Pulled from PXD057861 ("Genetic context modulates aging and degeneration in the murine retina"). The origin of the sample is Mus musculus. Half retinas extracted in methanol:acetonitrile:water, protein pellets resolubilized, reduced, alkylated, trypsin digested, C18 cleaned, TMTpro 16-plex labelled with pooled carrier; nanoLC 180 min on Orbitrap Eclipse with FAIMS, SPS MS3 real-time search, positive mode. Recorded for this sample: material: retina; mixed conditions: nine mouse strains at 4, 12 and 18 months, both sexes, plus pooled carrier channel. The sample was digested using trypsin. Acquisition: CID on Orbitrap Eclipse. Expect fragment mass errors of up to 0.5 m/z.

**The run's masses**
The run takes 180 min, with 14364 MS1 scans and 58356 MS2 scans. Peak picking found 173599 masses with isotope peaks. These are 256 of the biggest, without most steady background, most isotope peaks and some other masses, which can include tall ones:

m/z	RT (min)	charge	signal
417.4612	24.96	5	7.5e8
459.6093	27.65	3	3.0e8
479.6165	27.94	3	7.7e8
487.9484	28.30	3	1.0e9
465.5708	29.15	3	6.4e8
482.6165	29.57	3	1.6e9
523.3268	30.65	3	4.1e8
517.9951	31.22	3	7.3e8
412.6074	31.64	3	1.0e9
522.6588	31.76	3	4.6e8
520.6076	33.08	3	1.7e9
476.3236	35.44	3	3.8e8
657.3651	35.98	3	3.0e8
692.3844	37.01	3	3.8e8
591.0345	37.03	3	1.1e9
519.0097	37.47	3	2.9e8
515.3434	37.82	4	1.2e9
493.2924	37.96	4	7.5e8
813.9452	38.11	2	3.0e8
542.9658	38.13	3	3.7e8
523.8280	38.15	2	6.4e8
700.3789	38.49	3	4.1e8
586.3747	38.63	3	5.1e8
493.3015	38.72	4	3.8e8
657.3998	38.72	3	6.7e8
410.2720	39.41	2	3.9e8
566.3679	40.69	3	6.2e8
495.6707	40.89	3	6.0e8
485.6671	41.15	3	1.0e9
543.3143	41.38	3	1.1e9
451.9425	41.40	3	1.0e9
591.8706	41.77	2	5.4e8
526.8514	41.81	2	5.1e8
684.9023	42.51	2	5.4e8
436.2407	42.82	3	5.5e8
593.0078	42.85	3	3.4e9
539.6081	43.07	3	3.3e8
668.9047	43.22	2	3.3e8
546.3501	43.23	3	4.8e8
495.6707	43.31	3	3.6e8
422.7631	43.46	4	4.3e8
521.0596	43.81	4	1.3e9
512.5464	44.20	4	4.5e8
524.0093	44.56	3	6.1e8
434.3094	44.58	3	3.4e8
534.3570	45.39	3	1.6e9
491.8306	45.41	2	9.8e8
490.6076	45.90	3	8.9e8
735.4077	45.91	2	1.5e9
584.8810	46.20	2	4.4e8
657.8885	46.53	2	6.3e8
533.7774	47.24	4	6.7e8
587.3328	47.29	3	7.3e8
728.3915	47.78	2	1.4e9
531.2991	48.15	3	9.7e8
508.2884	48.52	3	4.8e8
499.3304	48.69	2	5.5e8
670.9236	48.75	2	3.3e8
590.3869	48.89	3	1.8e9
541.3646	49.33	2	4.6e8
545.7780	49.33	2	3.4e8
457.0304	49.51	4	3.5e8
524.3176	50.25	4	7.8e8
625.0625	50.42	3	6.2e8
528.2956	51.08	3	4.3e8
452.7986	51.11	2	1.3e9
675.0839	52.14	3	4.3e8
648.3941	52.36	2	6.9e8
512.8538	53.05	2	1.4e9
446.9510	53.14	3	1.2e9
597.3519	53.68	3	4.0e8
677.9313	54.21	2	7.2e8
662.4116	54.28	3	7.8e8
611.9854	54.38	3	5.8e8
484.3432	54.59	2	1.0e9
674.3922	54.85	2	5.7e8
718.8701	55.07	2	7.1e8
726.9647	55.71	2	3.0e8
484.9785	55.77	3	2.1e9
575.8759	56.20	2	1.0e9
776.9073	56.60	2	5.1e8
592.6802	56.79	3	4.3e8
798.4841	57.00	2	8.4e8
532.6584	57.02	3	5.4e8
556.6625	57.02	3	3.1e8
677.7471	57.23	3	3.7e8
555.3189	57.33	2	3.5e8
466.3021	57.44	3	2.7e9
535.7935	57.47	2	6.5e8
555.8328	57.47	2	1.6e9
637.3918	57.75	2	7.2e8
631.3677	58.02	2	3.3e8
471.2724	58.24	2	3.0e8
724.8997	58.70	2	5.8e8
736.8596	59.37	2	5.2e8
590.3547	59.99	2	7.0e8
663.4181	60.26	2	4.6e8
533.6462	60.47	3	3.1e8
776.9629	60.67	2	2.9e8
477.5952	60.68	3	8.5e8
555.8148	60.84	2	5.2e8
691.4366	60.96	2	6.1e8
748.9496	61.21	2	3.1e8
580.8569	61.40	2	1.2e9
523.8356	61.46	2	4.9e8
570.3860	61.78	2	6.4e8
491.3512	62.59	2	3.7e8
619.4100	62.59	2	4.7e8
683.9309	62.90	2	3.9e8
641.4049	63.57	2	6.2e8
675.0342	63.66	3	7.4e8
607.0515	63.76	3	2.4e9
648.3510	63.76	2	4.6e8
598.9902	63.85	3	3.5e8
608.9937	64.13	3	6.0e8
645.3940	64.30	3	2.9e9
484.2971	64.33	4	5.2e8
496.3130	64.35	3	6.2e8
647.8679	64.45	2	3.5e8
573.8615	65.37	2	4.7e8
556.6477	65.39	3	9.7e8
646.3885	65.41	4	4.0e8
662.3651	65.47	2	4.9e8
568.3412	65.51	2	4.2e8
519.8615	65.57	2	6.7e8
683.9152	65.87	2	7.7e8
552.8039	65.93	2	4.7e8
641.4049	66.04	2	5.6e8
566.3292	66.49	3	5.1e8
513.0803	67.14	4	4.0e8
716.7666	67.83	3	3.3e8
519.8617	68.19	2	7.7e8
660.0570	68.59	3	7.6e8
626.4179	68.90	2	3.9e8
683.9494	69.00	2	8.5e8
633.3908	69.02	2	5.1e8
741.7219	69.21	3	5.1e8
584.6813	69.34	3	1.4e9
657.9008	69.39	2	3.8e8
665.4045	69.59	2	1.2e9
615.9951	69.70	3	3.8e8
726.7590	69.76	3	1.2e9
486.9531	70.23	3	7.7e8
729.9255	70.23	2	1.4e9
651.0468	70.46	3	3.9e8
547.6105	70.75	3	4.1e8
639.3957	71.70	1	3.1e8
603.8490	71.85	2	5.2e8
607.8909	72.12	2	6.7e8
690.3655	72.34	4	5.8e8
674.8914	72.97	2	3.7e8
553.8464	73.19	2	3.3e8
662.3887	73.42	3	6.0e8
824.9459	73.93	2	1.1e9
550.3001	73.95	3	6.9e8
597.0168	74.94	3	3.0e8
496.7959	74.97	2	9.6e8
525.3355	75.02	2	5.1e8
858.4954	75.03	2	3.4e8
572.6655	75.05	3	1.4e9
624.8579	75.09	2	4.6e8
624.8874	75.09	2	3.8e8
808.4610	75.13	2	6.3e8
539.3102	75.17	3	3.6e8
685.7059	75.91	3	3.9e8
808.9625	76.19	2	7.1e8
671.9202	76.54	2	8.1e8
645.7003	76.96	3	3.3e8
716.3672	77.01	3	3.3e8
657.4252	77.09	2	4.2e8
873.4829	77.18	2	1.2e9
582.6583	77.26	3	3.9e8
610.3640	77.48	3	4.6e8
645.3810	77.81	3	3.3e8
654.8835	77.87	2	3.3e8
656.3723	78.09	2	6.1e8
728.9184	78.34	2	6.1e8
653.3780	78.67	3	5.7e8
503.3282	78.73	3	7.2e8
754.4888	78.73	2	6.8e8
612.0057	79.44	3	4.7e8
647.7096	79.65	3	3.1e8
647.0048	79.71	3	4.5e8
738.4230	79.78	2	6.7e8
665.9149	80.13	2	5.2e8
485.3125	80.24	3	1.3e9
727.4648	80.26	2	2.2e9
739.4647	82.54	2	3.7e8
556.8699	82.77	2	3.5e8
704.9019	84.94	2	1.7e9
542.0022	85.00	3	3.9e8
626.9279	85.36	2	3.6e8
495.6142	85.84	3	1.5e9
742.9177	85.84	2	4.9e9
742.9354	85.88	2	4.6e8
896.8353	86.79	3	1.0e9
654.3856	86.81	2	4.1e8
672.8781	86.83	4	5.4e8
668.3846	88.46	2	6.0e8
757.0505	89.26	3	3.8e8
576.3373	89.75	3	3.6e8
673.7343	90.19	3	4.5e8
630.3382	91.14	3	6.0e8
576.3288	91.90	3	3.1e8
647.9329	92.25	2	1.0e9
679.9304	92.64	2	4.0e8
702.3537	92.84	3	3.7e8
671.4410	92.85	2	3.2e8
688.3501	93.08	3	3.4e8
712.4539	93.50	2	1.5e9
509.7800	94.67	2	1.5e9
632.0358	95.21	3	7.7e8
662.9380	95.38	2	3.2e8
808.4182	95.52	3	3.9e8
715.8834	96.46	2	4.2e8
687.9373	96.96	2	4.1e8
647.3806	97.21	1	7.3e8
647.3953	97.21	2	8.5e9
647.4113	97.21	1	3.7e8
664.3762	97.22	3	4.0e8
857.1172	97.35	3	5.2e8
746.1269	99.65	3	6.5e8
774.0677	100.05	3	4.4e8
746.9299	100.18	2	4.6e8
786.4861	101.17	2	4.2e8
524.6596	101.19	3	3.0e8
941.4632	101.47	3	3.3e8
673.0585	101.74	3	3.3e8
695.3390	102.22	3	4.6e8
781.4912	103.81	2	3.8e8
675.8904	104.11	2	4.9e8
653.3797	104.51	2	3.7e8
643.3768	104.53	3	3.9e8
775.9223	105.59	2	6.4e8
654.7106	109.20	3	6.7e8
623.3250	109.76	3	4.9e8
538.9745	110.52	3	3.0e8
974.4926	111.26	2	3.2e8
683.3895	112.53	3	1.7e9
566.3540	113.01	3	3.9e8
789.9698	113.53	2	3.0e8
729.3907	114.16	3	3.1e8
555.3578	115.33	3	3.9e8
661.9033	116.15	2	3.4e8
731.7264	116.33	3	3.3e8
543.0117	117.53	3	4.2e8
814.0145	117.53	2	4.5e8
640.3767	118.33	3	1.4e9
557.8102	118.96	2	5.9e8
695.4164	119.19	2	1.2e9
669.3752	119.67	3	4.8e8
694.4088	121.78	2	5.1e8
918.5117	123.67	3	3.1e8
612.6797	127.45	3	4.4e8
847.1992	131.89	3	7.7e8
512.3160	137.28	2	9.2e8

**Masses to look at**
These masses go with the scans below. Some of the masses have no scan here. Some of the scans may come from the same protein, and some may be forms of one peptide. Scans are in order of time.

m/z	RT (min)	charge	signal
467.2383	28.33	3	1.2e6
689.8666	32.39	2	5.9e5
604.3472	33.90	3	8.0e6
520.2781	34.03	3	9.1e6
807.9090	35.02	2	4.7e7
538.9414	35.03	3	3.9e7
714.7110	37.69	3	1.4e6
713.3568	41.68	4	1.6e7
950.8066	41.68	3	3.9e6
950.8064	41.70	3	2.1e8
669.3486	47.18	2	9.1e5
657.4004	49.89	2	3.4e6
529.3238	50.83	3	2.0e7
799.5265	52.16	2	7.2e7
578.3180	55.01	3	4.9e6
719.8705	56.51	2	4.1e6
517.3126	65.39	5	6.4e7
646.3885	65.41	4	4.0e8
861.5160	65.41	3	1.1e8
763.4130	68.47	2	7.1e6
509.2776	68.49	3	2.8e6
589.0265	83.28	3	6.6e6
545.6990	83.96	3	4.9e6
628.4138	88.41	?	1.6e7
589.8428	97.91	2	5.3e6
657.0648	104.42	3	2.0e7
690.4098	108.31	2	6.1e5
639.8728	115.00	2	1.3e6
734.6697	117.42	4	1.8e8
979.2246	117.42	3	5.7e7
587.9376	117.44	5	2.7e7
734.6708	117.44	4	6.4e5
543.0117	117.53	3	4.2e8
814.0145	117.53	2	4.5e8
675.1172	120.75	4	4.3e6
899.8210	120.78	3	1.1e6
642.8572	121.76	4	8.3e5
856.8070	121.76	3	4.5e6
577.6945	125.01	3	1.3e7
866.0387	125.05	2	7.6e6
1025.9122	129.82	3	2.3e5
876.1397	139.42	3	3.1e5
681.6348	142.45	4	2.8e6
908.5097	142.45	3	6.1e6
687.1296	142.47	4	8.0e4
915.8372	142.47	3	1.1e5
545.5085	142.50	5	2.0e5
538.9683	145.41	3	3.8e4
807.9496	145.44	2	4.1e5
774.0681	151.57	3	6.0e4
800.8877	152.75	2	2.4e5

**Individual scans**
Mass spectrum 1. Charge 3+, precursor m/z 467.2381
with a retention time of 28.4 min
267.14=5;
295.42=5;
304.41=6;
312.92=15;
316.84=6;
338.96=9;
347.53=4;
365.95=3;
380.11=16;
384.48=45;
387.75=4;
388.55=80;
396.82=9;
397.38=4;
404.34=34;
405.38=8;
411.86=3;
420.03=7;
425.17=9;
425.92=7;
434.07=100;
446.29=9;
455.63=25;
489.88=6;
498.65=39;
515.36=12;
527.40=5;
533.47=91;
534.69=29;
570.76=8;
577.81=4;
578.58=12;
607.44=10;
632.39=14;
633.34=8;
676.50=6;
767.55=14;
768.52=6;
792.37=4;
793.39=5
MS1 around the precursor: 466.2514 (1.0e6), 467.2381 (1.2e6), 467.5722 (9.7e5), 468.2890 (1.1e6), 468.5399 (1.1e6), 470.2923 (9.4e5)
Ranked matches: unidentified

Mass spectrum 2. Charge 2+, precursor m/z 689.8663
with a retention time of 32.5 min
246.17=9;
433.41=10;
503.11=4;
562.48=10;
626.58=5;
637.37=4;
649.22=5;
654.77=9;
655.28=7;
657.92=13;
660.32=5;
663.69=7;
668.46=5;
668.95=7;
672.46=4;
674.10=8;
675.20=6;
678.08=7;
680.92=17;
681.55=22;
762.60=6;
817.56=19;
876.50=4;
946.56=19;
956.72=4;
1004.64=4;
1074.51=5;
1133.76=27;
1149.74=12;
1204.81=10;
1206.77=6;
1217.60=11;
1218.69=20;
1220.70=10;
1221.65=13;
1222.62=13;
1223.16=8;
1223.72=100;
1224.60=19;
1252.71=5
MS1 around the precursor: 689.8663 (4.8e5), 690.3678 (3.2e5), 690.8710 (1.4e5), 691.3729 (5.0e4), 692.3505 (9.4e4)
Ranked matches:
  [TMTpro]-QESLNQEAR (secure)
Protein: Sodium/potassium/calcium exchanger 1 (Slc24a1, Q91WD8)
Ions assigned: 1133.76: b7, 817.56: y7, 946.56: y8, 680.92: precursor-H2O 2+, 562.48: b2, 1204.81: b8, 433.41: b1, 246.17: y2, 762.60: b4, 876.50: b5, 1004.64: b6

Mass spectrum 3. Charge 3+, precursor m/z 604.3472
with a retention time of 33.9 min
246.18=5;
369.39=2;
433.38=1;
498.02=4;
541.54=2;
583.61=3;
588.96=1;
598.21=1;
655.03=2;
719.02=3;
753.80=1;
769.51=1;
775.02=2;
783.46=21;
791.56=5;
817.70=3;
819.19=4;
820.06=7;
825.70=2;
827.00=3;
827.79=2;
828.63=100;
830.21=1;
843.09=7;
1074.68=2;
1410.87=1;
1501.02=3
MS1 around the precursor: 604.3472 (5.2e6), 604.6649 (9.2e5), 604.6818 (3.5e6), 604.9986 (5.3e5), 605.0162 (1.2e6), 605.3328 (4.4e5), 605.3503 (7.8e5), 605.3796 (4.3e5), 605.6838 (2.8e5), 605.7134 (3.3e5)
Ranked matches:
  [TMTpro]-K[TMTpro]QESLNQEAR (secure)
Protein: Sodium/potassium/calcium exchanger 1 (Slc24a1, Q91WD8)
Ions assigned: 783.46: b8 2+, 246.18: y2, 819.19: b9 2+, 498.02: b3 2+, 719.02: b7 2+, 817.70: y7, 1074.68: y9

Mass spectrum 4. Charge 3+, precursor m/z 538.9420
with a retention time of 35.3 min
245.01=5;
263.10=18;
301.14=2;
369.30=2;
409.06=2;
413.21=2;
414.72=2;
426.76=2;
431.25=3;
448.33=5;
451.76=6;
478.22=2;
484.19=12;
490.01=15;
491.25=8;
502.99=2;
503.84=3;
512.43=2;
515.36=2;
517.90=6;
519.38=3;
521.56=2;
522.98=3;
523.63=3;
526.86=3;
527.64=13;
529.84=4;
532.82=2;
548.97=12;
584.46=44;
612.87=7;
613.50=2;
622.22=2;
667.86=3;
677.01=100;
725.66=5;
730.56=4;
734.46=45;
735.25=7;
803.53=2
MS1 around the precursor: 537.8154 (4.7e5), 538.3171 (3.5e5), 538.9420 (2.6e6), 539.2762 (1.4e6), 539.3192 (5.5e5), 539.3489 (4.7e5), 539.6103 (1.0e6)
Ranked matches:
  [TMTpro]-K[TMTpro]DEDAGQDE (secure)
Protein: S-arrestin (Sag, P20443)
Ions assigned: 677.01: b7 2+, 734.46: b8 2+, 584.46: b5 2+, 263.10: y2, 548.97: b4 2+, 612.87: b6 2+, 448.33: y4, 519.38: y5

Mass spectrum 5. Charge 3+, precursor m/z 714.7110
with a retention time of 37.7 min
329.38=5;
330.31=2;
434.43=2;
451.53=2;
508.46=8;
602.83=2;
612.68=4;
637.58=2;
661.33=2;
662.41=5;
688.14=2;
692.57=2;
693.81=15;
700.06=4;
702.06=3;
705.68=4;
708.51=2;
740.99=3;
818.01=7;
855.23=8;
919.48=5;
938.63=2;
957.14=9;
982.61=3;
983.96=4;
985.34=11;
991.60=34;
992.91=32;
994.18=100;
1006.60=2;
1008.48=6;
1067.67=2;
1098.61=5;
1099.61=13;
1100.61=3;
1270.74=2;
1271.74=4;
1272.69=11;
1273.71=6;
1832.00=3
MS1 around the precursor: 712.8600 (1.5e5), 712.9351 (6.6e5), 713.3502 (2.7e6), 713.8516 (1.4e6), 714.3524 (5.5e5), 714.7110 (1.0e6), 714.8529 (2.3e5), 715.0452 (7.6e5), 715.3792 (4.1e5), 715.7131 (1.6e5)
Ranked matches:
  [TMTpro]-EVEQERETEAEGK[TMTpro] (probable)
Protein: Sodium/potassium/calcium exchanger 1 (Slc24a1, Q91WD8)
Ions assigned: 855.23: y12 2+, 508.46: y2, 818.01: b11 2+, 919.48: b5, 662.41: b3, 612.68: y8 2+, 740.99: y10 2+, 938.63: y6, 708.51: y4, 1067.67: y7

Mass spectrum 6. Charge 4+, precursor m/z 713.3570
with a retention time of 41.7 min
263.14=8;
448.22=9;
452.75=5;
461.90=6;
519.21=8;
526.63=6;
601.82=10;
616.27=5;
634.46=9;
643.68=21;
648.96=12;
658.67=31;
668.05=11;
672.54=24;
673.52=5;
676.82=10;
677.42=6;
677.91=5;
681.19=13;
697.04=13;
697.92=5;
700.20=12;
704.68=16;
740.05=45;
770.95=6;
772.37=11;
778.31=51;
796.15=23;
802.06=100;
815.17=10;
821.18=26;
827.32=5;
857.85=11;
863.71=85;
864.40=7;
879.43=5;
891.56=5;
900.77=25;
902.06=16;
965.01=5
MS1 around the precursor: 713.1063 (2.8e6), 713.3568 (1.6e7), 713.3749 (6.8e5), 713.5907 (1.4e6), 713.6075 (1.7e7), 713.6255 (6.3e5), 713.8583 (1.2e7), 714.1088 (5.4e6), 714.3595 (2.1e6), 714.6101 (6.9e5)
Against scan 4, this peptide measures about 1235.59 Da heavier. Shared peaks include scan 4's y2, y4 and y5.
Ranked matches:
  [TMTpro]-DTGENTEGK[TMTpro]K[TMTpro]DEDAGQDE (secure)
Protein: S-arrestin (Sag, P20443)
Ions assigned: 802.06: b14 3+, 863.71: b16 3+, 778.31: b13 3+, 740.05: b12 3+, 658.67: b10 3+, 821.18: b15 3+ or b5, 900.77: y11 2+, 902.06: b17 3+, 697.04: b11 3+, 634.46: y6, 448.22: y4, 519.21: y5, 263.14: y2, 770.95: b9 2+, 677.42: y13 3+, 965.01: y12 2+, 891.56: y11-H2O 2+, 616.27: y6-H2O

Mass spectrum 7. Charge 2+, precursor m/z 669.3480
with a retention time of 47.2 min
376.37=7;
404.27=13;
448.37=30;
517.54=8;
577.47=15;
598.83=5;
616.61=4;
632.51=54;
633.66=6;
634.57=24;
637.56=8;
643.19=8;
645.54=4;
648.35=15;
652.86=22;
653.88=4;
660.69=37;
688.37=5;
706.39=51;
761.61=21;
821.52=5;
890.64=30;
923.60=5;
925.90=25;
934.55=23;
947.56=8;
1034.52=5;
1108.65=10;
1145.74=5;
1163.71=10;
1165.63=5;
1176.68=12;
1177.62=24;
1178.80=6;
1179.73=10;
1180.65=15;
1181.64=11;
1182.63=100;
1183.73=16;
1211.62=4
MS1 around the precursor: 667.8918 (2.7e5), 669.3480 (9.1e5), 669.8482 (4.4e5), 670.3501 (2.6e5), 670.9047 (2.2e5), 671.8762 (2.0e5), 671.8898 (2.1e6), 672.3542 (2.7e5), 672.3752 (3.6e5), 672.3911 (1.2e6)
Ranked matches:
  [TMTpro]-VLDEEGSER (secure)
Protein: 17S U2 SnRNP complex component HTATSF1 (Htatsf1, Q8BGC0)
Ions assigned: 632.51: b3, 706.39: y6, 660.69: precursor-H2O 2+, 448.37: y4, 890.64: b5, 934.55: y8, 761.61: b4, 577.47: y5, 404.27: b1, 1163.71: b8, 947.56: b6, 517.54: b2, 376.37: a1, 633.66: b3 isotope, 821.52: y7, 1034.52: b7, 688.37: y6-H2O, 1145.74: b8-H2O

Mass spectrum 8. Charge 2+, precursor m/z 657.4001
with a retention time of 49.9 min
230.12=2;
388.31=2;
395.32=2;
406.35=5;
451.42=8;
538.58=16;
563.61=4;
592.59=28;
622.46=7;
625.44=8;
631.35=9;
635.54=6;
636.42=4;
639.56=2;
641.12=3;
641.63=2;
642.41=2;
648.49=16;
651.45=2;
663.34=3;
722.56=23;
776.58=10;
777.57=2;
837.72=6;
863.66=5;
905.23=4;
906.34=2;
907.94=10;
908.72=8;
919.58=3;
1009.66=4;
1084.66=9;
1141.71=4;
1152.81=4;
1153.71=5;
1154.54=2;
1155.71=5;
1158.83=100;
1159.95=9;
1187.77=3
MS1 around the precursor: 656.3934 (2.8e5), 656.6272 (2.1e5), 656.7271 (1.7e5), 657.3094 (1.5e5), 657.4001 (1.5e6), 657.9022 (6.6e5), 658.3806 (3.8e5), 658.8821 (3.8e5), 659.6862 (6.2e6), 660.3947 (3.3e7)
Ranked matches:
  [TMTpro]-TADAISK[TMTpro] (secure)
Protein: Receptor expression-enhancing protein 5 (Reep5, Q60870)
Ions assigned: 592.59: b3, 722.56: y4, 648.49: precursor-H2O 2+, 538.58: y2, 776.58: b5, 451.42: y1, 635.54: a4, 837.72: y5, 406.35: b1, 863.66: b6, 663.34: b4, 651.45: y3, 777.57: b5 isotope

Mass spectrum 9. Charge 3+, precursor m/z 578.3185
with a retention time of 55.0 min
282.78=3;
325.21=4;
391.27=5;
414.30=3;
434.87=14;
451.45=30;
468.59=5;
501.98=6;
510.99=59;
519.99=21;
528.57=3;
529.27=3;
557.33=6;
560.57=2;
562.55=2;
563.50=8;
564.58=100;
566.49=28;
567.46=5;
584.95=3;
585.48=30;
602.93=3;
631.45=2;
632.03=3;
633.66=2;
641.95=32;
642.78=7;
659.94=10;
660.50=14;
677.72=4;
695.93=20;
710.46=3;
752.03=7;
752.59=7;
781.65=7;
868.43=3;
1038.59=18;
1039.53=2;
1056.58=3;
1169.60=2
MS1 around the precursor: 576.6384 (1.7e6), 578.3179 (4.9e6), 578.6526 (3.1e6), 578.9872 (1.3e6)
Ranked matches:
  HEDTNLASSTIIK[TMTpro] (secure)
Protein: S-arrestin (Sag, P20443)
Ions assigned: 564.58: y2, 641.95: b12 2+, 451.45: y1, 585.48: b11 2+, 519.99: b10-H2O 2+, 1038.59: b10-H2O, 434.87: b8 2+, 660.50: y3-NH3, 781.65: b7, 391.27: b7 2+, 677.72: y3, 1056.58: b10, 868.43: b8, 710.46: b6, 1169.60: b11, 1039.53: b10-H2O isotope

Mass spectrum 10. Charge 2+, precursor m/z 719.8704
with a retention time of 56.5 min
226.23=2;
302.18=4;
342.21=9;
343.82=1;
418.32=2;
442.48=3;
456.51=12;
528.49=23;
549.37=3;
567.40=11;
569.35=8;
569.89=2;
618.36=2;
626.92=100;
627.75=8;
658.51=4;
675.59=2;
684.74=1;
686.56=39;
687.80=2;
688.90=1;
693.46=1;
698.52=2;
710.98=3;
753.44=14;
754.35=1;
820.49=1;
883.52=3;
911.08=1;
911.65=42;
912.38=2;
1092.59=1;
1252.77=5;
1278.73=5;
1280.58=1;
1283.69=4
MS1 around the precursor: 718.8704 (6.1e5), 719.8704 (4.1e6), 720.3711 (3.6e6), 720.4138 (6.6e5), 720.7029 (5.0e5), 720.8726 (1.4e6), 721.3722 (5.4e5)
Ranked matches:
  [TMTpro]-LMHPQPEDPA (secure)
Protein: S-arrestin (Sag, P20443)
Ions assigned: 626.92: b8 2+, 911.65: b5, 686.56: b3, 528.49: y5, 753.44: y7, 456.51: b5 2+, 569.35: b7 2+, 1252.77: b8, 302.18: y3, 658.51: a3, 883.52: a5, 549.37: b2, 710.98: precursor-H2O 2+, 675.59: b9 2+, 754.35: y7 isotope

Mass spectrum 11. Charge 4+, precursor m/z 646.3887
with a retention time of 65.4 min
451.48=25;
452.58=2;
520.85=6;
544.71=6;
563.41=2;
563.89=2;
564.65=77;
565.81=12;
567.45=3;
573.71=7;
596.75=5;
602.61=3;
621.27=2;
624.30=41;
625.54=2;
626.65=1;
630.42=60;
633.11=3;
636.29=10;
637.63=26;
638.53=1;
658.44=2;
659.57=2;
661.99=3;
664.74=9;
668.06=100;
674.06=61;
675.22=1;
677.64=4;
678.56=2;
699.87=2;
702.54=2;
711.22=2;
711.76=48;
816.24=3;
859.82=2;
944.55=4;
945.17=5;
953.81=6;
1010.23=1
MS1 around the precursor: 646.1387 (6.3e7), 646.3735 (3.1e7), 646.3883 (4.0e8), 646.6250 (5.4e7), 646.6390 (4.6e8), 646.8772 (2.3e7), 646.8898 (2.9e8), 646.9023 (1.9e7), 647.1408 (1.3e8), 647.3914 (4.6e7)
Compared with scan 9, this peptide measures about 849.59 Da heavier. The peaks in common include scan 9's y1, y2 and y3. Shifted by that mass, divided by the ion's charge: that scan's b7 2+ to 816.24 (b9 2+ here).
Ranked matches:
  [TMTpro]-IK[TMTpro]HEDTNLASSTIIK[TMTpro] (probable)
Protein: S-arrestin (Sag, P20443)
Ions assigned: 564.65: y2, 674.06: b13 3+, 711.76: b14 3+, 451.48: y1, 565.81: y2 isotope, 636.29: b12 3+, 953.81: b12 2+, 677.64: y3, 816.24: b9 2+, 452.58: y1 isotope, 659.57: y3-H2O, 678.56: y3 isotope

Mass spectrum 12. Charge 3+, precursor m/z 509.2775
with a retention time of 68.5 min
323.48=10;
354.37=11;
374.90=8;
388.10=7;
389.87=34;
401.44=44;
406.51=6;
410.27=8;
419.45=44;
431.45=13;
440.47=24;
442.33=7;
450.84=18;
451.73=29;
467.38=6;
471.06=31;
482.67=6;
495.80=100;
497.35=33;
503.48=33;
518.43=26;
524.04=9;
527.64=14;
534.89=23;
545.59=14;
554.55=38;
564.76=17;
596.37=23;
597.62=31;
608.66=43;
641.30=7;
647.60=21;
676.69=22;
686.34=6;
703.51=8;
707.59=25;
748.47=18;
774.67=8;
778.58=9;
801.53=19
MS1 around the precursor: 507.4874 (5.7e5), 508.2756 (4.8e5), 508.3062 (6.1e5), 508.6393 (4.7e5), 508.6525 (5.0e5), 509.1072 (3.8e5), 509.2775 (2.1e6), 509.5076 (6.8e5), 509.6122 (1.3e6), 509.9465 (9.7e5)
Ranked matches:
  [TMTpro]-SSEVATEVPFR (secure)
Protein: S-arrestin (Sag, P20443)
Ions assigned: 419.45: y3, 608.66: b3, 554.55: b8 2+, 389.87: b5 2+, 503.48: precursor-H2O 3+, 518.43: y4, 707.59: b4, 440.47: b6 2+, 676.69: b10 2+, 647.60: y5, 748.47: y6, 545.59: b8-H2O 2+, 431.45: b6-H2O 2+, 778.58: b5, 374.90: y6 2+, 410.27: y7 2+

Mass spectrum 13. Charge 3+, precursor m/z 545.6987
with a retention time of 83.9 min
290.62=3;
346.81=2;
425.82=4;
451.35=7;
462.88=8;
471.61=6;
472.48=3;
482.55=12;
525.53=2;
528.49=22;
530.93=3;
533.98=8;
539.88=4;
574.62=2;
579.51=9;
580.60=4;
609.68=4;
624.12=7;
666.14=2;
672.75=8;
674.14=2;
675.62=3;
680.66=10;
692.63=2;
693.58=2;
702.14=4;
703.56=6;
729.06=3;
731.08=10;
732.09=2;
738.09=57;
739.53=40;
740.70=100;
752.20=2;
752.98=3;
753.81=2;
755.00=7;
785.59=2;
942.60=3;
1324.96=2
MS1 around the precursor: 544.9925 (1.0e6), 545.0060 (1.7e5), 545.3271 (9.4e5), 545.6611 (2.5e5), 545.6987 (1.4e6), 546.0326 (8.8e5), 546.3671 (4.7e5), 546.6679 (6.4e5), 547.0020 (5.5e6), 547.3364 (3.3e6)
Ranked matches:
  [TMTpro]-LK[TMTpro]LPSVLTR (probable)
Protein: Sodium/potassium/calcium exchanger 1 (Slc24a1, Q91WD8)
Ions assigned: 482.55: b3 2+, 731.08: b8 2+, 680.66: b7 2+, 624.12: b6 2+, 425.82: b2 2+, 609.68: y8 2+, 539.88: precursor-H2O 3+, 530.93: b4 2+, 574.62: b5 2+, 785.59: y7

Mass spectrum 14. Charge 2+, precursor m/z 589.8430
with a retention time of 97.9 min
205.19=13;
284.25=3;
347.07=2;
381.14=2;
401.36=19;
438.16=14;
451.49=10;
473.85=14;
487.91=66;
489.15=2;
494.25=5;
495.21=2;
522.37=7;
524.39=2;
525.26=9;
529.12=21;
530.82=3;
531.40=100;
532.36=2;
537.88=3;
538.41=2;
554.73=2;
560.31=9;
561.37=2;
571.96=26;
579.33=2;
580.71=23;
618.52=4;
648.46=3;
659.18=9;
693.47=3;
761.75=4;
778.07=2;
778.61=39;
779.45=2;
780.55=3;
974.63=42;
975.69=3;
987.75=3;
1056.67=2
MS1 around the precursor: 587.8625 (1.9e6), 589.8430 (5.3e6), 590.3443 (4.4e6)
Ranked matches:
  [TMTpro]-IISC[Carbamidomethyl]PVSV (secure)
Protein: Sodium/potassium/calcium exchanger 1 (Slc24a1, Q91WD8)
Ions assigned: 531.40: b2, 974.63: b6, 778.61: b4, 580.71: precursor-H2O 2+, 401.36: y4, 205.19: y2, 618.52: b3, 648.46: y6, 975.69: b6 isotope, 779.45: b4 isotope, 532.36: b2 isotope

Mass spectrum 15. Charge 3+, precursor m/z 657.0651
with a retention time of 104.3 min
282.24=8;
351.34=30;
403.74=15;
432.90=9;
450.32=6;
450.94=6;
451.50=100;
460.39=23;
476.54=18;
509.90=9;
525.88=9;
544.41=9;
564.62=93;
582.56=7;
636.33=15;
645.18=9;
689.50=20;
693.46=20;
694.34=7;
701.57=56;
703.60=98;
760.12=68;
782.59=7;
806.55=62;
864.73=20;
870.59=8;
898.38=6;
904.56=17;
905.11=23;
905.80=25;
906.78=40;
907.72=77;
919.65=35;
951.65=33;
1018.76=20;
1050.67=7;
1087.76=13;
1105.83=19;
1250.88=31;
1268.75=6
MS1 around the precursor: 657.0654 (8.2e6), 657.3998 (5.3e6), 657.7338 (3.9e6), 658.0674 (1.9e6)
Ranked matches:
  [TMTpro]-TVMGILVSYHIK[TMTpro] (secure)
Protein: S-arrestin (Sag, P20443)
Ions assigned: 451.50: y1, 703.60: b10 2+, 564.62: y2, 760.12: b11 2+, 806.55: b5, 701.57: y3, 919.65: b6, 951.65: y5, 351.34: y3 2+ or y6 3+, 460.39: b6 2+, 864.73: y4, 1018.76: b7, 693.46: b4, 1105.83: b8, 476.54: y5 2+, 636.33: b3, 1087.76: b8-H2O, 432.90: y4 2+, 509.90: b7 2+, 525.88: y6 2+, 544.41: b8-H2O 2+, 1050.67: y6, 694.34: b4 isotope, 582.56: y7 2+, 782.59: y11 2+, 1268.75: b9

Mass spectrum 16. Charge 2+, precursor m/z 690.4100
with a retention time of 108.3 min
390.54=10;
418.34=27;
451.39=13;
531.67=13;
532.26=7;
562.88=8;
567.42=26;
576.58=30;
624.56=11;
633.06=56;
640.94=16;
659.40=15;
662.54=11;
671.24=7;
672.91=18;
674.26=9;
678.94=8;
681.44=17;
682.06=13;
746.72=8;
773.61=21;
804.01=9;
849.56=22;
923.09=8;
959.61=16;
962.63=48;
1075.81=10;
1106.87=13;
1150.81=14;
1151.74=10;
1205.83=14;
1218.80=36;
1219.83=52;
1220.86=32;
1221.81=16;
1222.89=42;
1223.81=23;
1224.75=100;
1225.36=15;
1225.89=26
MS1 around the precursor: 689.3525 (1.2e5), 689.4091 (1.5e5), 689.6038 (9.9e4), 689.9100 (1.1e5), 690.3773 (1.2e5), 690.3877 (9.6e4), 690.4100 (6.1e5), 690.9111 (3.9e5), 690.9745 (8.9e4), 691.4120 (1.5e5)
Ranked matches:
  [TMTpro]-LIQNWFVR (secure)
Protein: Threonine synthase-like 1 (Thnsl1, Q8BH55)
Ions assigned: 962.63: y7, 418.34: b1, 849.56: y6, 773.61: b4, 681.44: precursor-H2O 2+, 959.61: b5, 659.40: b3, 1205.83: b7, 1106.87: b6, 390.54: a1

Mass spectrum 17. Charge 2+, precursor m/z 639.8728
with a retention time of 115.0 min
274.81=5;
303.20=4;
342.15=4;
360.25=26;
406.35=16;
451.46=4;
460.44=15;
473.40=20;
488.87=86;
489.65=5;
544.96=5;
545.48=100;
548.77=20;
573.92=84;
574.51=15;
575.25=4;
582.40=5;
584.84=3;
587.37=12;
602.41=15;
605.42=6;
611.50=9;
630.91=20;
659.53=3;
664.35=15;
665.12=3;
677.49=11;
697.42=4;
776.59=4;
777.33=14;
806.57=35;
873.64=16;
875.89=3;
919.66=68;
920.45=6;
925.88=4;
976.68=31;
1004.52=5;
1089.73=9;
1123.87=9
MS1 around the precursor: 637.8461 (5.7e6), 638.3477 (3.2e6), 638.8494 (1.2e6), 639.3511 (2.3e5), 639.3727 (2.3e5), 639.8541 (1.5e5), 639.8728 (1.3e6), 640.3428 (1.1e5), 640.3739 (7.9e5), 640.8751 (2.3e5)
Ranked matches:
  [TMTpro]-TPVGFIGLGN (secure)
Protein: 3-hydroxyisobutyrate dehydrogenase, mitochondrial (Hibadh, Q99L13)
Ions assigned: 919.66: b6, 806.57: b5, 976.68: b7, 360.25: y4, 630.91: precursor-H2O 2+, 473.40: y5, 873.64: y9, 406.35: b1, 602.41: b3, 574.51: a3, 677.49: y7, 1089.73: b8, 303.20: y3, 776.59: y8, 659.53: b4

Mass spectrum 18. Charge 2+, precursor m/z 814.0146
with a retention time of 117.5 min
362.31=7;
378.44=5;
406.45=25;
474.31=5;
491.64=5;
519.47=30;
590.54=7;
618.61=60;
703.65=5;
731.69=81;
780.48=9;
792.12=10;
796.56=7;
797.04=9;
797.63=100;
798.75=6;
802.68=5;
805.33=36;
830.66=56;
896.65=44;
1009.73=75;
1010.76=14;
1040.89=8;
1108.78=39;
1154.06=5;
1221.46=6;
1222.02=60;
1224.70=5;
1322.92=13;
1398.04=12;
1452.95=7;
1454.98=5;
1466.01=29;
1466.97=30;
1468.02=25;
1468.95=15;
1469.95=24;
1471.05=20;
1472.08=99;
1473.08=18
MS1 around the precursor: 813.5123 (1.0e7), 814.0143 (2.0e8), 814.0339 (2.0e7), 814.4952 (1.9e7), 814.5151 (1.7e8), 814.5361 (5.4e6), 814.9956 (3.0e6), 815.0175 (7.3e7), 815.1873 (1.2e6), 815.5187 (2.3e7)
Ranked matches:
  [TMTpro]-TLVLVPLLANNR (secure)
Protein: S-arrestin (Sag, P20443)
Ions assigned: 797.63: y7, 731.69: b4, 1009.73: y9, 1222.02: y11, 618.61: b3, 830.66: b5, 896.65: y8, 1108.78: y10, 805.33: precursor-H2O 2+, 519.47: b2, 406.45: b1, 1010.76: y9 isotope, 780.48: y7-NH3, 1040.89: b7, 1452.95: b11, 590.54: a3, 798.75: y7 isotope, 1224.70: b9, 491.64: a2, 802.68: a5, 1154.06: b8, 378.44: a1, 703.65: a4, 474.31: y4

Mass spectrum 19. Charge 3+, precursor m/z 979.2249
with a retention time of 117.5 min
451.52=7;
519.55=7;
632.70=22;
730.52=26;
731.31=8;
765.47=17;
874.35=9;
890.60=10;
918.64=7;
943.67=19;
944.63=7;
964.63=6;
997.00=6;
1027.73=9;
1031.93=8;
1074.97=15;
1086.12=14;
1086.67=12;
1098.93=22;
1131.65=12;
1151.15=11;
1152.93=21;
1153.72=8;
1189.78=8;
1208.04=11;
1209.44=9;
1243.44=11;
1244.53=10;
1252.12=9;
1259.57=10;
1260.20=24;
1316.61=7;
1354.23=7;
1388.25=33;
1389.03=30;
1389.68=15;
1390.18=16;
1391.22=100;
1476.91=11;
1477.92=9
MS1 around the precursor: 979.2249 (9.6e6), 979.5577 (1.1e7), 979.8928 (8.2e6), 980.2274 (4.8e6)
Ranked matches:
  [TMTpro]-ITLPVDFVTADK[TMTpro]FDENAK[TMTpro] (secure)
Protein: Phosphoglycerate kinase 1 (Pgk1, P09411)
Ions assigned: 632.70: b3, 1152.93: y15 2+, 943.67: b6, 765.47: y4, 1086.12: b14 2+, 1208.04: b16 2+, 1476.91: b11, 1243.44: b17 2+, 1259.57: y17 2+, 874.35: y10 2+, 1477.92: b11 isotope, 1209.44: y16 2+, 1027.73: y6, 1189.78: b8, 519.55: b2, 451.52: y1, 944.63: b6 isotope, 997.00: y12 2+

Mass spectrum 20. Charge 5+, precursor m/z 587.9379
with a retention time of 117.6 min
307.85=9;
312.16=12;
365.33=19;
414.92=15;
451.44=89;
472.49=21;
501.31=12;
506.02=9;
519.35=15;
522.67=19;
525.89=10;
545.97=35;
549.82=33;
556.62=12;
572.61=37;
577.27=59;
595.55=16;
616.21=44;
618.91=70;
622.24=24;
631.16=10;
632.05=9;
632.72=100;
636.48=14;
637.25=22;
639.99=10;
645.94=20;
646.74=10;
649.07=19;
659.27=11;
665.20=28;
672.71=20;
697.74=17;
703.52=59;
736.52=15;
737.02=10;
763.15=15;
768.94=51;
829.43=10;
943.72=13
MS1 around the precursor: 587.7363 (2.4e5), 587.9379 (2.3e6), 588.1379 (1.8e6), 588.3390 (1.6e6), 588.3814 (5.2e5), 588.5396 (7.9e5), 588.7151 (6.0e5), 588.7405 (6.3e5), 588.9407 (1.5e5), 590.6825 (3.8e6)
The same neutral mass as scan 19, in a different charge state and at about the same time. Shared peaks include scan 19's b2, b3, b6 and y1.
Ranked matches:
  [TMTpro]-ITLPVDFVTADK[TMTpro]FDENAK[TMTpro] (secure)
Protein: Phosphoglycerate kinase 1 (Pgk1, P09411)
Ions assigned: 632.72: b3, 451.44: y1, 703.52: y13 3+, 768.94: y15 3+, 616.21: y11 3+, 637.25: b9-H2O 2+, 645.94: b9 2+, 672.71: b10-H2O 2+, 522.67: y2, 519.35: b2, 636.48: y3, 943.72: b6

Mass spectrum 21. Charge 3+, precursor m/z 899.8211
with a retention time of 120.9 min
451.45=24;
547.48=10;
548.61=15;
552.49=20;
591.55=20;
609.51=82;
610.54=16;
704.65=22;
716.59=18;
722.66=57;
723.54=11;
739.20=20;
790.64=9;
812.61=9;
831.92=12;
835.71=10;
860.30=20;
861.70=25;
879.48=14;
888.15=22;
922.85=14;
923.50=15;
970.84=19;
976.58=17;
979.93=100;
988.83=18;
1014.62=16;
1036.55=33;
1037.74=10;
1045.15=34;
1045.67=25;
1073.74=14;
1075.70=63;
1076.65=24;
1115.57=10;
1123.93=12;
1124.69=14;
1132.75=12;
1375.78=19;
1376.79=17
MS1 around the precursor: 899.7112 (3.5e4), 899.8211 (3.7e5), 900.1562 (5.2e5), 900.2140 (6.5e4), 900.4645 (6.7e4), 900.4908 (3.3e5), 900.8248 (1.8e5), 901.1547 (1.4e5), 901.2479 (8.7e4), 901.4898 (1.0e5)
Ranked matches:
  [TMTpro]-EIGWADVGGWTGQGGSILGTK[TMTpro] (secure)
Protein: ATP-dependent 6-phosphofructokinase, platelet type (Pfkp, Q9WUA3)
Ions assigned: 979.93: b17-H2O 2+ or y7, 609.51: y3, 1075.70: b7, 722.66: y4, 1045.15: b18 2+, 861.70: y15 2+ or b5, 1076.65: b7 isotope, 451.45: y1, 704.65: y4-H2O, 591.55: y3-H2O, 739.20: b11 2+, 860.30: b14 2+, 552.49: y2, 1375.78: b10, 988.83: b17 2+, 976.58: b6, 1376.79: b10 isotope, 610.54: y3 isotope, 1073.74: b19 2+, 1132.75: b8 or y20 2+, 831.92: b13 2+, 723.54: y4 isotope, 835.71: y5, 547.48: b2, 790.64: b4

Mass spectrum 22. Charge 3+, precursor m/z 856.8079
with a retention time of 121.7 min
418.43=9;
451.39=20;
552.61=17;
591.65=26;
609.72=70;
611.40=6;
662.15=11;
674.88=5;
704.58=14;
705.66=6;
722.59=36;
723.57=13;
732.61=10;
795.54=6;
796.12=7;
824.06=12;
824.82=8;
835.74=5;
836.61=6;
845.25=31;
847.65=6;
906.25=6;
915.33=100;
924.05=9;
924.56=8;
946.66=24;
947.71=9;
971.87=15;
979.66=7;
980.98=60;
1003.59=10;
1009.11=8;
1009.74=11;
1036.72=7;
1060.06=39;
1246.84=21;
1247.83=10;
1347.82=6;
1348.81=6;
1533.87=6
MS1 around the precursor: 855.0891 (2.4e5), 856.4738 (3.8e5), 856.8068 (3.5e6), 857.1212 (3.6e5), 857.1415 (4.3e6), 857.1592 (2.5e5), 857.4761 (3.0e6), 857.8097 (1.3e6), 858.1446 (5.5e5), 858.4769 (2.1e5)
Relative to scan 21, the neutral mass is about 129.04 Da lighter. Shared peaks include that scan's y1, y2, y3, y4 and y5. Moved by the same mass, divided by the ion's charge: that scan's b2 to 418.43 (b1 here), b6 to 847.65 (b5 here), b7 to 946.66 (b6 here), b10 to 1246.84 (b9 here), b14 2+ to 795.54 (b13 2+ here).
Ranked matches:
  [TMTpro]-IGWADVGGWTGQGGSILGTK[TMTpro] (secure)
Protein: ATP-dependent 6-phosphofructokinase, platelet type (Pfkp, Q9WUA3)
Ions assigned: 915.33: b16-H2O 2+, 609.72: y3, 980.98: b17 2+, 722.59: y4, 946.66: b6, 1246.84: b9, 451.39: y1, 552.61: y2, 971.87: b17-H2O 2+, 704.58: y4-H2O or a4, 723.57: y4 isotope, 824.06: b14 2+, 662.15: y11 2+, 1247.83: b9 isotope, 1003.59: b7, 732.61: b4, 947.71: b6 isotope, 418.43: b1, 924.05: b16 2+, 1009.11: b18 2+, 979.66: y7, 1036.72: y8, 847.65: b5, 1347.82: b10, 611.40: y10 2+, 1348.81: b10 isotope, 795.54: b13 2+, 835.74: y5

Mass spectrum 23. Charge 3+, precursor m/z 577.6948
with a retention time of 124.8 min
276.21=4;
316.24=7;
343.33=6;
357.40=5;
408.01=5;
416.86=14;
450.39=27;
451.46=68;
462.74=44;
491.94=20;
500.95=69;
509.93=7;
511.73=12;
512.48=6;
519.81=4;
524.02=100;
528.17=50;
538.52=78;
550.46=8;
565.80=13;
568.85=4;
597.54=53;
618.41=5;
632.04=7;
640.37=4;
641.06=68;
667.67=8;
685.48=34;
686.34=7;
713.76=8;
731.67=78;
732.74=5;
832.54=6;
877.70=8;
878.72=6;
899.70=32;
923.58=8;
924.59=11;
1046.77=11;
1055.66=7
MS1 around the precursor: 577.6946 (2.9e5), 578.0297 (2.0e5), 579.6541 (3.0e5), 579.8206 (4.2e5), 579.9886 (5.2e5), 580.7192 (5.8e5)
Ranked matches:
  [TMTpro]-LVTIPAFFSK[TMTpro] (secure)
Protein: Short-wave-sensitive opsin 1 (Opn1sw, P51491)
Ions assigned: 524.02: b7 2+, 731.67: b4, 538.52: y2, 500.95: y6 2+, 641.06: b9 2+, 451.46: y1, 597.54: b8 2+, 685.48: y3, 899.70: b6, 450.39: b6 2+, 491.94: y6-H2O 2+, 416.86: y4 2+, 1046.77: b7, 686.34: y3 isotope, 632.04: b9-H2O 2+, 343.33: y3 2+, 832.54: y4, 732.74: b4 isotope, 618.41: b3

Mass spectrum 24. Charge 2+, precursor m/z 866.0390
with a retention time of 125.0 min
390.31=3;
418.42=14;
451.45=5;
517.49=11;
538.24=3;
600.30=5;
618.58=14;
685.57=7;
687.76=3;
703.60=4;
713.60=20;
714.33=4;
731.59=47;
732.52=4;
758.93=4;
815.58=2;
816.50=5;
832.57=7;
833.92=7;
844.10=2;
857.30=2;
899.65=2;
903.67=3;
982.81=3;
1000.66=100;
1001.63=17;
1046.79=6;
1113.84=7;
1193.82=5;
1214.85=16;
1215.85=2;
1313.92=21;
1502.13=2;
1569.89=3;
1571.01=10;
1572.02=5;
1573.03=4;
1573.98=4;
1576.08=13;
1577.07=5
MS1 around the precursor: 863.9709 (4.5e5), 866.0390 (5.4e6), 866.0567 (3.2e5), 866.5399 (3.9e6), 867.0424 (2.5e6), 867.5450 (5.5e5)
Same neutral mass as scan 23, in a different charge state and at about the same time. Recurring here: that scan's b3, b4, b6, b7, y1, y3 and y4.
Ranked matches:
  [TMTpro]-LVTIPAFFSK[TMTpro] (secure)
Protein: Short-wave-sensitive opsin 1 (Opn1sw, P51491)
Ions assigned: 1000.66: y6, 731.59: b4, 1313.92: y9, 713.60: b4-H2O, 1001.63: y6 isotope, 1214.85: y8, 618.58: b3, 418.42: b1, 517.49: b2, 685.57: y3, 832.57: y4, 1113.84: y7, 1046.79: b7, 451.45: y1, 1193.82: b8, 703.60: a4, 732.52: b4 isotope, 982.81: y6-H2O, 390.31: a1, 903.67: y5, 899.65: b6, 1215.85: y8 isotope, 815.58: y4-NH3

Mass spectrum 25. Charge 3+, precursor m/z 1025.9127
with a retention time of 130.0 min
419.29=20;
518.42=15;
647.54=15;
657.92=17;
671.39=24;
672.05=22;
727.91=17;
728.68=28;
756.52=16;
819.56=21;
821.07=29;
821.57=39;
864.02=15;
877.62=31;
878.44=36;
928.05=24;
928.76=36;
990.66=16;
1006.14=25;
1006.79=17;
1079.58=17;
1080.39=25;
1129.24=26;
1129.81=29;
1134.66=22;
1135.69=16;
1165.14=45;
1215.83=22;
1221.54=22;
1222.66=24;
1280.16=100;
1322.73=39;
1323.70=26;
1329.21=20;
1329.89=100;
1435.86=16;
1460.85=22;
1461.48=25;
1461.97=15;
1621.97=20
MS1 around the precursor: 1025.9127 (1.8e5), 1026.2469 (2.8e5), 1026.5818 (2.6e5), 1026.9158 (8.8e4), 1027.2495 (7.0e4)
Relative to scan 12, this peptide measures about 1549.91 Da heavier. Recurring here: that scan's y3, y4 and y5. Moved by the same mass, divided by the ion's charge: that scan's b5 2+ to 1165.14 (b17 2+ here), b8 2+ to 1329.21 (b20 2+ here).
Ranked matches:
  [TMTpro]-K[TMTpro]LTVSGFLGELTSSEVATEVPFR (secure)
Protein: S-arrestin (Sag, P20443)
Ions assigned: 1280.16: b19 2+, 1165.14: b17 2+, 1322.73: y12, 877.62: b11 2+, 821.07: b10 2+, 1323.70: y12 isotope, 1129.24: b16 2+, 1006.14: b14-H2O 2+, 928.05: b12 2+, 671.39: b7 2+, 1134.66: y10, 1221.54: y11, 819.56: y7, 419.29: y3, 1329.21: b20 2+, 1621.97: y15, 1079.58: b15 2+, 727.91: b8 2+, 756.52: b9 2+, 1135.69: y10 isotope, 1435.86: y13, 647.54: y5, 518.42: y4

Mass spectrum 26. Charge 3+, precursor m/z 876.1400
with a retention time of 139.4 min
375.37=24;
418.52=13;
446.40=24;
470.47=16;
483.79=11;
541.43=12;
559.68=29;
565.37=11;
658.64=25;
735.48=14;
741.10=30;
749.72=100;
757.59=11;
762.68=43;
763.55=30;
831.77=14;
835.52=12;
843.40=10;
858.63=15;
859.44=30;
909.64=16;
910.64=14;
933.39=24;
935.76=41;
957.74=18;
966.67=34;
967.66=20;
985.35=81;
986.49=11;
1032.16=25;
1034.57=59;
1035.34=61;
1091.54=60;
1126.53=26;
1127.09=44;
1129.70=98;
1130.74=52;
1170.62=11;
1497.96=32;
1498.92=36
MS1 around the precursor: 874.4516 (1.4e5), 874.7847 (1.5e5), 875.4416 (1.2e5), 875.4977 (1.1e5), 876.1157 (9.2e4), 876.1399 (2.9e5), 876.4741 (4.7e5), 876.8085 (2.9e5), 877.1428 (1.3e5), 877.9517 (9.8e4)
Ranked matches:
  [TMTpro]-ISTGVFGYPNEEAAEVVLASLR (secure)
Protein: ADP-ribose glycohydrolase MACROD1 (Macrod1, Q922B1)
Ions assigned: 749.72: y14 2+, 1129.70: b8, 985.35: b16 2+, 1091.54: b18 2+, 1034.57: b17 2+, 1130.74: b8 isotope, 762.68: b5, 935.76: b15 2+, 1498.92: y14 isotope, 966.67: b7, 1497.96: y14, 859.44: y16 2+, 559.68: y5, 658.64: y6, 375.37: y3, 933.39: y17 2+, 446.40: y4, 967.66: b7 isotope, 957.74: y9, 909.64: b6, 735.48: b11 2+, 418.52: b1, 541.43: y5-H2O, 835.52: b13 2+, 757.59: y7

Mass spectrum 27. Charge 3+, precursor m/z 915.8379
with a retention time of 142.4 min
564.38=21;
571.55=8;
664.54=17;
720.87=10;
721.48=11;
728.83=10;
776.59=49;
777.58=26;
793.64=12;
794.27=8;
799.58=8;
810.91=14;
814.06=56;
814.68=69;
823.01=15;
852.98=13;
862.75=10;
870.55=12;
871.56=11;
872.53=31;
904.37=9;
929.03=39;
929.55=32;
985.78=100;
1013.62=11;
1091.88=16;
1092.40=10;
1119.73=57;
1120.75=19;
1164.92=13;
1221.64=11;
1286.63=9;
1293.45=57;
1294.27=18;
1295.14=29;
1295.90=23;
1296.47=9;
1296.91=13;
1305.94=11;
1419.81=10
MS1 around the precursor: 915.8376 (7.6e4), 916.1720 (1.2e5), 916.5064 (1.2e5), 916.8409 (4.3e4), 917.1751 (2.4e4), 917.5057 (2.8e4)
Ranked matches:
  [TMTpro]-IVFENPDPSDGFVLIPDLK[TMTpro] with a sodium ion in place of a proton (+21.982 Da); the site is not settled (probable)
Protein: m7GpppX diphosphatase (Dcps, Q9DAR7)
Ions assigned: 985.78: b15 2+, 1119.73: b7, 814.06: y12 2+, 776.59: y4, 929.03: b14 2+, 872.53: b13 2+, 777.58: y4 isotope, 564.38: y2, 1120.75: b7 isotope, 664.54: b3, 1091.88: b17 2+, 823.01: b12 2+, 1164.92: y18 2+, 793.64: b4, 1305.94: y9, 862.75: y13-H2O 2+, 720.87: b10 2+

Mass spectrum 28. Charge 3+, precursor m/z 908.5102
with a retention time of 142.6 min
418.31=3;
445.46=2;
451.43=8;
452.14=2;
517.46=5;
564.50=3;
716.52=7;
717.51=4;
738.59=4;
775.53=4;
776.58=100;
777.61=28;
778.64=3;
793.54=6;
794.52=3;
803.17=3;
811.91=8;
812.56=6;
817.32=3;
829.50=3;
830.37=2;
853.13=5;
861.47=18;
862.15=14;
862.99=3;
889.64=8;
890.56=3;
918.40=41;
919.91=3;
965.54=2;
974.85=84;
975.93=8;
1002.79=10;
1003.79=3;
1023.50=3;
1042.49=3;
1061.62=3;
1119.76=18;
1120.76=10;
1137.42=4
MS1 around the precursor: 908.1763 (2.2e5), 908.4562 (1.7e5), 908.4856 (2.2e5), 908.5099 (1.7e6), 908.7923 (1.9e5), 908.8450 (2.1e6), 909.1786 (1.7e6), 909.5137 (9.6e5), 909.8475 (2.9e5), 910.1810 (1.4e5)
Against scan 27, the neutral mass is about 21.98 Da lighter. Recurring here: scan 27's b4, b7, y2 and y4. Shifted by that mass, divided by the ion's charge: that scan's b13 2+ to 861.47, b14 2+ to 918.40, b15 2+ to 974.85.
Ranked matches:
  [TMTpro]-IVFENPDPSDGFVLIPDLK[TMTpro] (secure)
Protein: m7GpppX diphosphatase (Dcps, Q9DAR7)
Ions assigned: 776.58: y4, 974.85: b15 2+, 918.40: b14 2+, 777.61: y4 isotope, 1119.76: b7, 861.47: b13 2+, 1120.76: b7 isotope, 1002.79: y6, 451.43: y1, 793.54: b4, 517.46: b2, 775.53: b4-H2O, 738.59: b11 2+, 794.52: b4 isotope, 1003.79: y6 isotope, 564.50: y2, 418.31: b1

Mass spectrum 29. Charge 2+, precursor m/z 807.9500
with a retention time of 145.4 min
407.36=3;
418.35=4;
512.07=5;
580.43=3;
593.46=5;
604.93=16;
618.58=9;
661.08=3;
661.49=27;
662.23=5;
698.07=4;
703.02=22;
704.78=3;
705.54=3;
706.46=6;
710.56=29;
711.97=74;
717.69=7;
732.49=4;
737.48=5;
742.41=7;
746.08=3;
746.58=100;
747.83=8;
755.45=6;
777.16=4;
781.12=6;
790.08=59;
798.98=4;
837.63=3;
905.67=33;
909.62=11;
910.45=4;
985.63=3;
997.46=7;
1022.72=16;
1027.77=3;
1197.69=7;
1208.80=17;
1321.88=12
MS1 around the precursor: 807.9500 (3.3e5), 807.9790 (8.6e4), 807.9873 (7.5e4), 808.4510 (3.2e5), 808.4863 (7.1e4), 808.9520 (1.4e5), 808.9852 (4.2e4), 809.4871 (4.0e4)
Ranked matches:
  [TMTpro]-LTVSGFLGELTSS (probable)
Protein: S-arrestin (Sag, P20443)
Ions assigned: 1208.80: b9, 1022.72: b7, 1321.88: b10, 909.62: b6, 618.58: b3, 1197.69: y12, 997.46: y10, 706.46: y7, 593.46: y6, 418.35: b1, 798.98: precursor-H2O 2+, 705.54: b4, 407.36: y4

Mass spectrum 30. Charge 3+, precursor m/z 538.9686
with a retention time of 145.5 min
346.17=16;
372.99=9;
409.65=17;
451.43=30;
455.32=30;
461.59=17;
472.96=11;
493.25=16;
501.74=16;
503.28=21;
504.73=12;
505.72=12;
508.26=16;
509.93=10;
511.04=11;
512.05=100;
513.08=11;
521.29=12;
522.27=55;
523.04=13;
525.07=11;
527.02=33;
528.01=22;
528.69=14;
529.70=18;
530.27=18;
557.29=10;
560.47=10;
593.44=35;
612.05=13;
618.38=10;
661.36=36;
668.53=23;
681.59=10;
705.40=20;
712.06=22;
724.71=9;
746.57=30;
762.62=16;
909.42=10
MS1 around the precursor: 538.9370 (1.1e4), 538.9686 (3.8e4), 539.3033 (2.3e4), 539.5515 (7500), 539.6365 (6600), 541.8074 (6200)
The same neutral mass as scan 29, in a different charge state and at about the same time. Recurring here: scan 29's b3, b4 and y6.
Ranked matches:
  [TMTpro]-LTVSGFLGELTSS (probable)
Protein: S-arrestin (Sag, P20443)
Ions assigned: 512.05: b7 2+, 661.36: b10 2+, 593.44: y6, 746.57: b12-H2O 2+, 455.32: b6 2+, 712.06: b11 2+, 705.40: b4, 762.62: b5, 618.38: b3

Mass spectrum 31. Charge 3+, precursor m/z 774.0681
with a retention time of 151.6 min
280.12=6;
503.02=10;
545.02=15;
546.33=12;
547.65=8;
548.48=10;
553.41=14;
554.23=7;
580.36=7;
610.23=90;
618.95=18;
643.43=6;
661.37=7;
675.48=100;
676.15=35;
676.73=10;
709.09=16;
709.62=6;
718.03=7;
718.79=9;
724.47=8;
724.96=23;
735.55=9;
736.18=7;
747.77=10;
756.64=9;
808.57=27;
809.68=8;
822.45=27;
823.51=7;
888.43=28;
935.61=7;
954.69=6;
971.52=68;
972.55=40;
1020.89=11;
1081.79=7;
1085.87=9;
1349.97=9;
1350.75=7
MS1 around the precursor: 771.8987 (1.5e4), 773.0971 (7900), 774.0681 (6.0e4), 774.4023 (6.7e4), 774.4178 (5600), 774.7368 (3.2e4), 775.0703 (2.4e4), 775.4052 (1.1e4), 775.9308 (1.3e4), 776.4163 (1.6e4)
Ranked matches:
  [TMTpro]-VEGAFPVTMLPGDGVGPELM (uncertain)
Protein: Isocitrate dehydrogenase [NAD] subunit, mitochondrial (Idh3b, Q91VA7), if the peptide is right
Ions assigned: 675.48: b10 2+, 971.52: y10, 972.55: y10 isotope, 888.43: b15 2+, 808.57: b5, 618.95: b9 2+, 553.41: b8 2+, 546.33: y5, 1020.89: b18-H2O 2+, 503.02: b7 2+, 1349.97: b10, 809.68: b5 isotope, 661.37: b4, 643.43: b4-H2O

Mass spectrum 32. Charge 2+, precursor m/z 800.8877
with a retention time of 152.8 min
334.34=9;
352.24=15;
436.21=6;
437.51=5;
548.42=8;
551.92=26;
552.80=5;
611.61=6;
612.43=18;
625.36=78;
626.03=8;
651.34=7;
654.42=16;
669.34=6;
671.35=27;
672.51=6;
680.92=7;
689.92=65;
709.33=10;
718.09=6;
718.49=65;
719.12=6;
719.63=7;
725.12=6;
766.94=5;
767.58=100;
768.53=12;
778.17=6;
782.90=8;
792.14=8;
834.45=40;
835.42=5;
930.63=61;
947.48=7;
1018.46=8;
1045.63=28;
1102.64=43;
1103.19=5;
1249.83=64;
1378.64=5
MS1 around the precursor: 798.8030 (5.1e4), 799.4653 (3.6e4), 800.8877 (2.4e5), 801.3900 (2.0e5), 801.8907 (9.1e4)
Ranked matches:
  [TMTpro]-MFAIYDGFEGF (secure)
Protein: ATP-dependent 6-phosphofructokinase, platelet type (Pfkp, Q9WUA3)
Ions assigned: 767.58: b4, 1249.83: b8, 930.63: b5, 1102.64: b7, 834.45: y7, 1045.63: b6, 671.35: y6, 654.42: b3, 352.24: y3, 768.53: b4 isotope, 334.34: y3-H2O, 792.14: precursor-H2O 2+, 1018.46: y9, 947.48: y8, 672.51: y6 isotope, 436.21: b1, 1378.64: b9, 835.42: y7 isotope

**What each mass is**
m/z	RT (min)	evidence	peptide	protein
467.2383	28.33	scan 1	unlabelled	-
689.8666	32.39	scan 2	[TMTpro]-QESLNQEAR	Slc24a1
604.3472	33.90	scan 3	[TMTpro]-K[TMTpro]QESLNQEAR	Slc24a1
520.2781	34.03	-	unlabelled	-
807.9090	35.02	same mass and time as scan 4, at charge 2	[TMTpro]-K[TMTpro]DEDAGQDE	Sag
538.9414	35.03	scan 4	[TMTpro]-K[TMTpro]DEDAGQDE	Sag
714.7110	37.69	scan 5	[TMTpro]-EVEQERETEAEGK[TMTpro]	Slc24a1
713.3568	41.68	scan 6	[TMTpro]-DTGENTEGK[TMTpro]K[TMTpro]DEDAGQDE	Sag
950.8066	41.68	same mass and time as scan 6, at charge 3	[TMTpro]-DTGENTEGK[TMTpro]K[TMTpro]DEDAGQDE	Sag
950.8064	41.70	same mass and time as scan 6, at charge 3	[TMTpro]-DTGENTEGK[TMTpro]K[TMTpro]DEDAGQDE	Sag
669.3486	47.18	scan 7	[TMTpro]-VLDEEGSER	Htatsf1
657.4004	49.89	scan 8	[TMTpro]-TADAISK[TMTpro]	Reep5
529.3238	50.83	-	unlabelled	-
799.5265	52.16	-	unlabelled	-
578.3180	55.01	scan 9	HEDTNLASSTIIK[TMTpro]	Sag
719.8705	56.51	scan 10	[TMTpro]-LMHPQPEDPA	Sag
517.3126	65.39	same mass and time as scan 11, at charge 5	[TMTpro]-IK[TMTpro]HEDTNLASSTIIK[TMTpro]	Sag
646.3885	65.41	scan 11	[TMTpro]-IK[TMTpro]HEDTNLASSTIIK[TMTpro]	Sag
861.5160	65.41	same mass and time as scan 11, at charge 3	[TMTpro]-IK[TMTpro]HEDTNLASSTIIK[TMTpro]	Sag
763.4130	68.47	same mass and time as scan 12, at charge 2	[TMTpro]-SSEVATEVPFR	Sag
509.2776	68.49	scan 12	[TMTpro]-SSEVATEVPFR	Sag
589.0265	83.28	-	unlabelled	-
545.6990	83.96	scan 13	[TMTpro]-LK[TMTpro]LPSVLTR	Slc24a1
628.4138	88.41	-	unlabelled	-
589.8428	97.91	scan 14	[TMTpro]-IISC[Carbamidomethyl]PVSV	Slc24a1
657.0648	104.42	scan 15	[TMTpro]-TVMGILVSYHIK[TMTpro]	Sag
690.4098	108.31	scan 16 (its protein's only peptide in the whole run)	[TMTpro]-LIQNWFVR	Thnsl1 (rests on one peptide)
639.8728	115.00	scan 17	[TMTpro]-TPVGFIGLGN	Hibadh
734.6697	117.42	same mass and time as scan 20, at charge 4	[TMTpro]-ITLPVDFVTADK[TMTpro]FDENAK[TMTpro]	Pgk1
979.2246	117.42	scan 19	[TMTpro]-ITLPVDFVTADK[TMTpro]FDENAK[TMTpro]	Pgk1
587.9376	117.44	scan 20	[TMTpro]-ITLPVDFVTADK[TMTpro]FDENAK[TMTpro]	Pgk1
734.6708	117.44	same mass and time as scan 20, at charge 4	[TMTpro]-ITLPVDFVTADK[TMTpro]FDENAK[TMTpro]	Pgk1
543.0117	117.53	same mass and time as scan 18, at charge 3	[TMTpro]-TLVLVPLLANNR	Sag
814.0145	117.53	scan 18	[TMTpro]-TLVLVPLLANNR	Sag
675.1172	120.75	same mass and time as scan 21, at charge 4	[TMTpro]-EIGWADVGGWTGQGGSILGTK[TMTpro]	Pfkp
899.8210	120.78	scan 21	[TMTpro]-EIGWADVGGWTGQGGSILGTK[TMTpro]	Pfkp
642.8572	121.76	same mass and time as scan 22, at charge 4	[TMTpro]-IGWADVGGWTGQGGSILGTK[TMTpro]	Pfkp
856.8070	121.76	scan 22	[TMTpro]-IGWADVGGWTGQGGSILGTK[TMTpro]	Pfkp
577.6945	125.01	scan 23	[TMTpro]-LVTIPAFFSK[TMTpro]	Opn1sw
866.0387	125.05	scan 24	[TMTpro]-LVTIPAFFSK[TMTpro]	Opn1sw
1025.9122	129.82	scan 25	[TMTpro]-K[TMTpro]LTVSGFLGELTSSEVATEVPFR	Sag
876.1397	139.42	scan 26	[TMTpro]-ISTGVFGYPNEEAAEVVLASLR	Macrod1
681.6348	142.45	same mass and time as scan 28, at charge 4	[TMTpro]-IVFENPDPSDGFVLIPDLK[TMTpro]	Dcps
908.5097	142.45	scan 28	[TMTpro]-IVFENPDPSDGFVLIPDLK[TMTpro]	Dcps
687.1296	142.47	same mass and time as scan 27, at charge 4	[TMTpro]-IVFENPDPSDGFVLIPDLK[TMTpro] and a sodium ion in place of a proton (+21.982 Da), position not fixed by the fragments	Dcps
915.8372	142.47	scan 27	[TMTpro]-IVFENPDPSDGFVLIPDLK[TMTpro] and a sodium ion in place of a proton (+21.982 Da), position not fixed by the fragments	Dcps
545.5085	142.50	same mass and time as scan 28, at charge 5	[TMTpro]-IVFENPDPSDGFVLIPDLK[TMTpro]	Dcps
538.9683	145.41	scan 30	[TMTpro]-LTVSGFLGELTSS	Sag
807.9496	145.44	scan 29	[TMTpro]-LTVSGFLGELTSS	Sag
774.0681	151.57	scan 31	[TMTpro]-VEGAFPVTMLPGDGVGPELM (uncertain)	Idh3b, if the peptide is right
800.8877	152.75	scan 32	[TMTpro]-MFAIYDGFEGF	Pfkp

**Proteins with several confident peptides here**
- Scans 2, 3, 5, 13 and 14: 5 peptides of Sodium/potassium/calcium exchanger 1 (Slc24a1, Q91WD8). These scans cover residues 614-622, 658-667, 837-849 and 1123-1130 of its 1130 residues.
- Scans 4, 6, 9, 10, 11, 12, 15, 18, 25, 29 and 30: 10 peptides of S-arrestin (Sag, P20443). These scans cover residues 278-289, 300-314, 320-331, 333-365 and 386-403 of its 403 residues.
- Scans 21, 22 and 32: 3 peptides of ATP-dependent 6-phosphofructokinase, platelet type (Pfkp, Q9WUA3). These scans cover residues 442-452 and 459-479 of its 784 residues.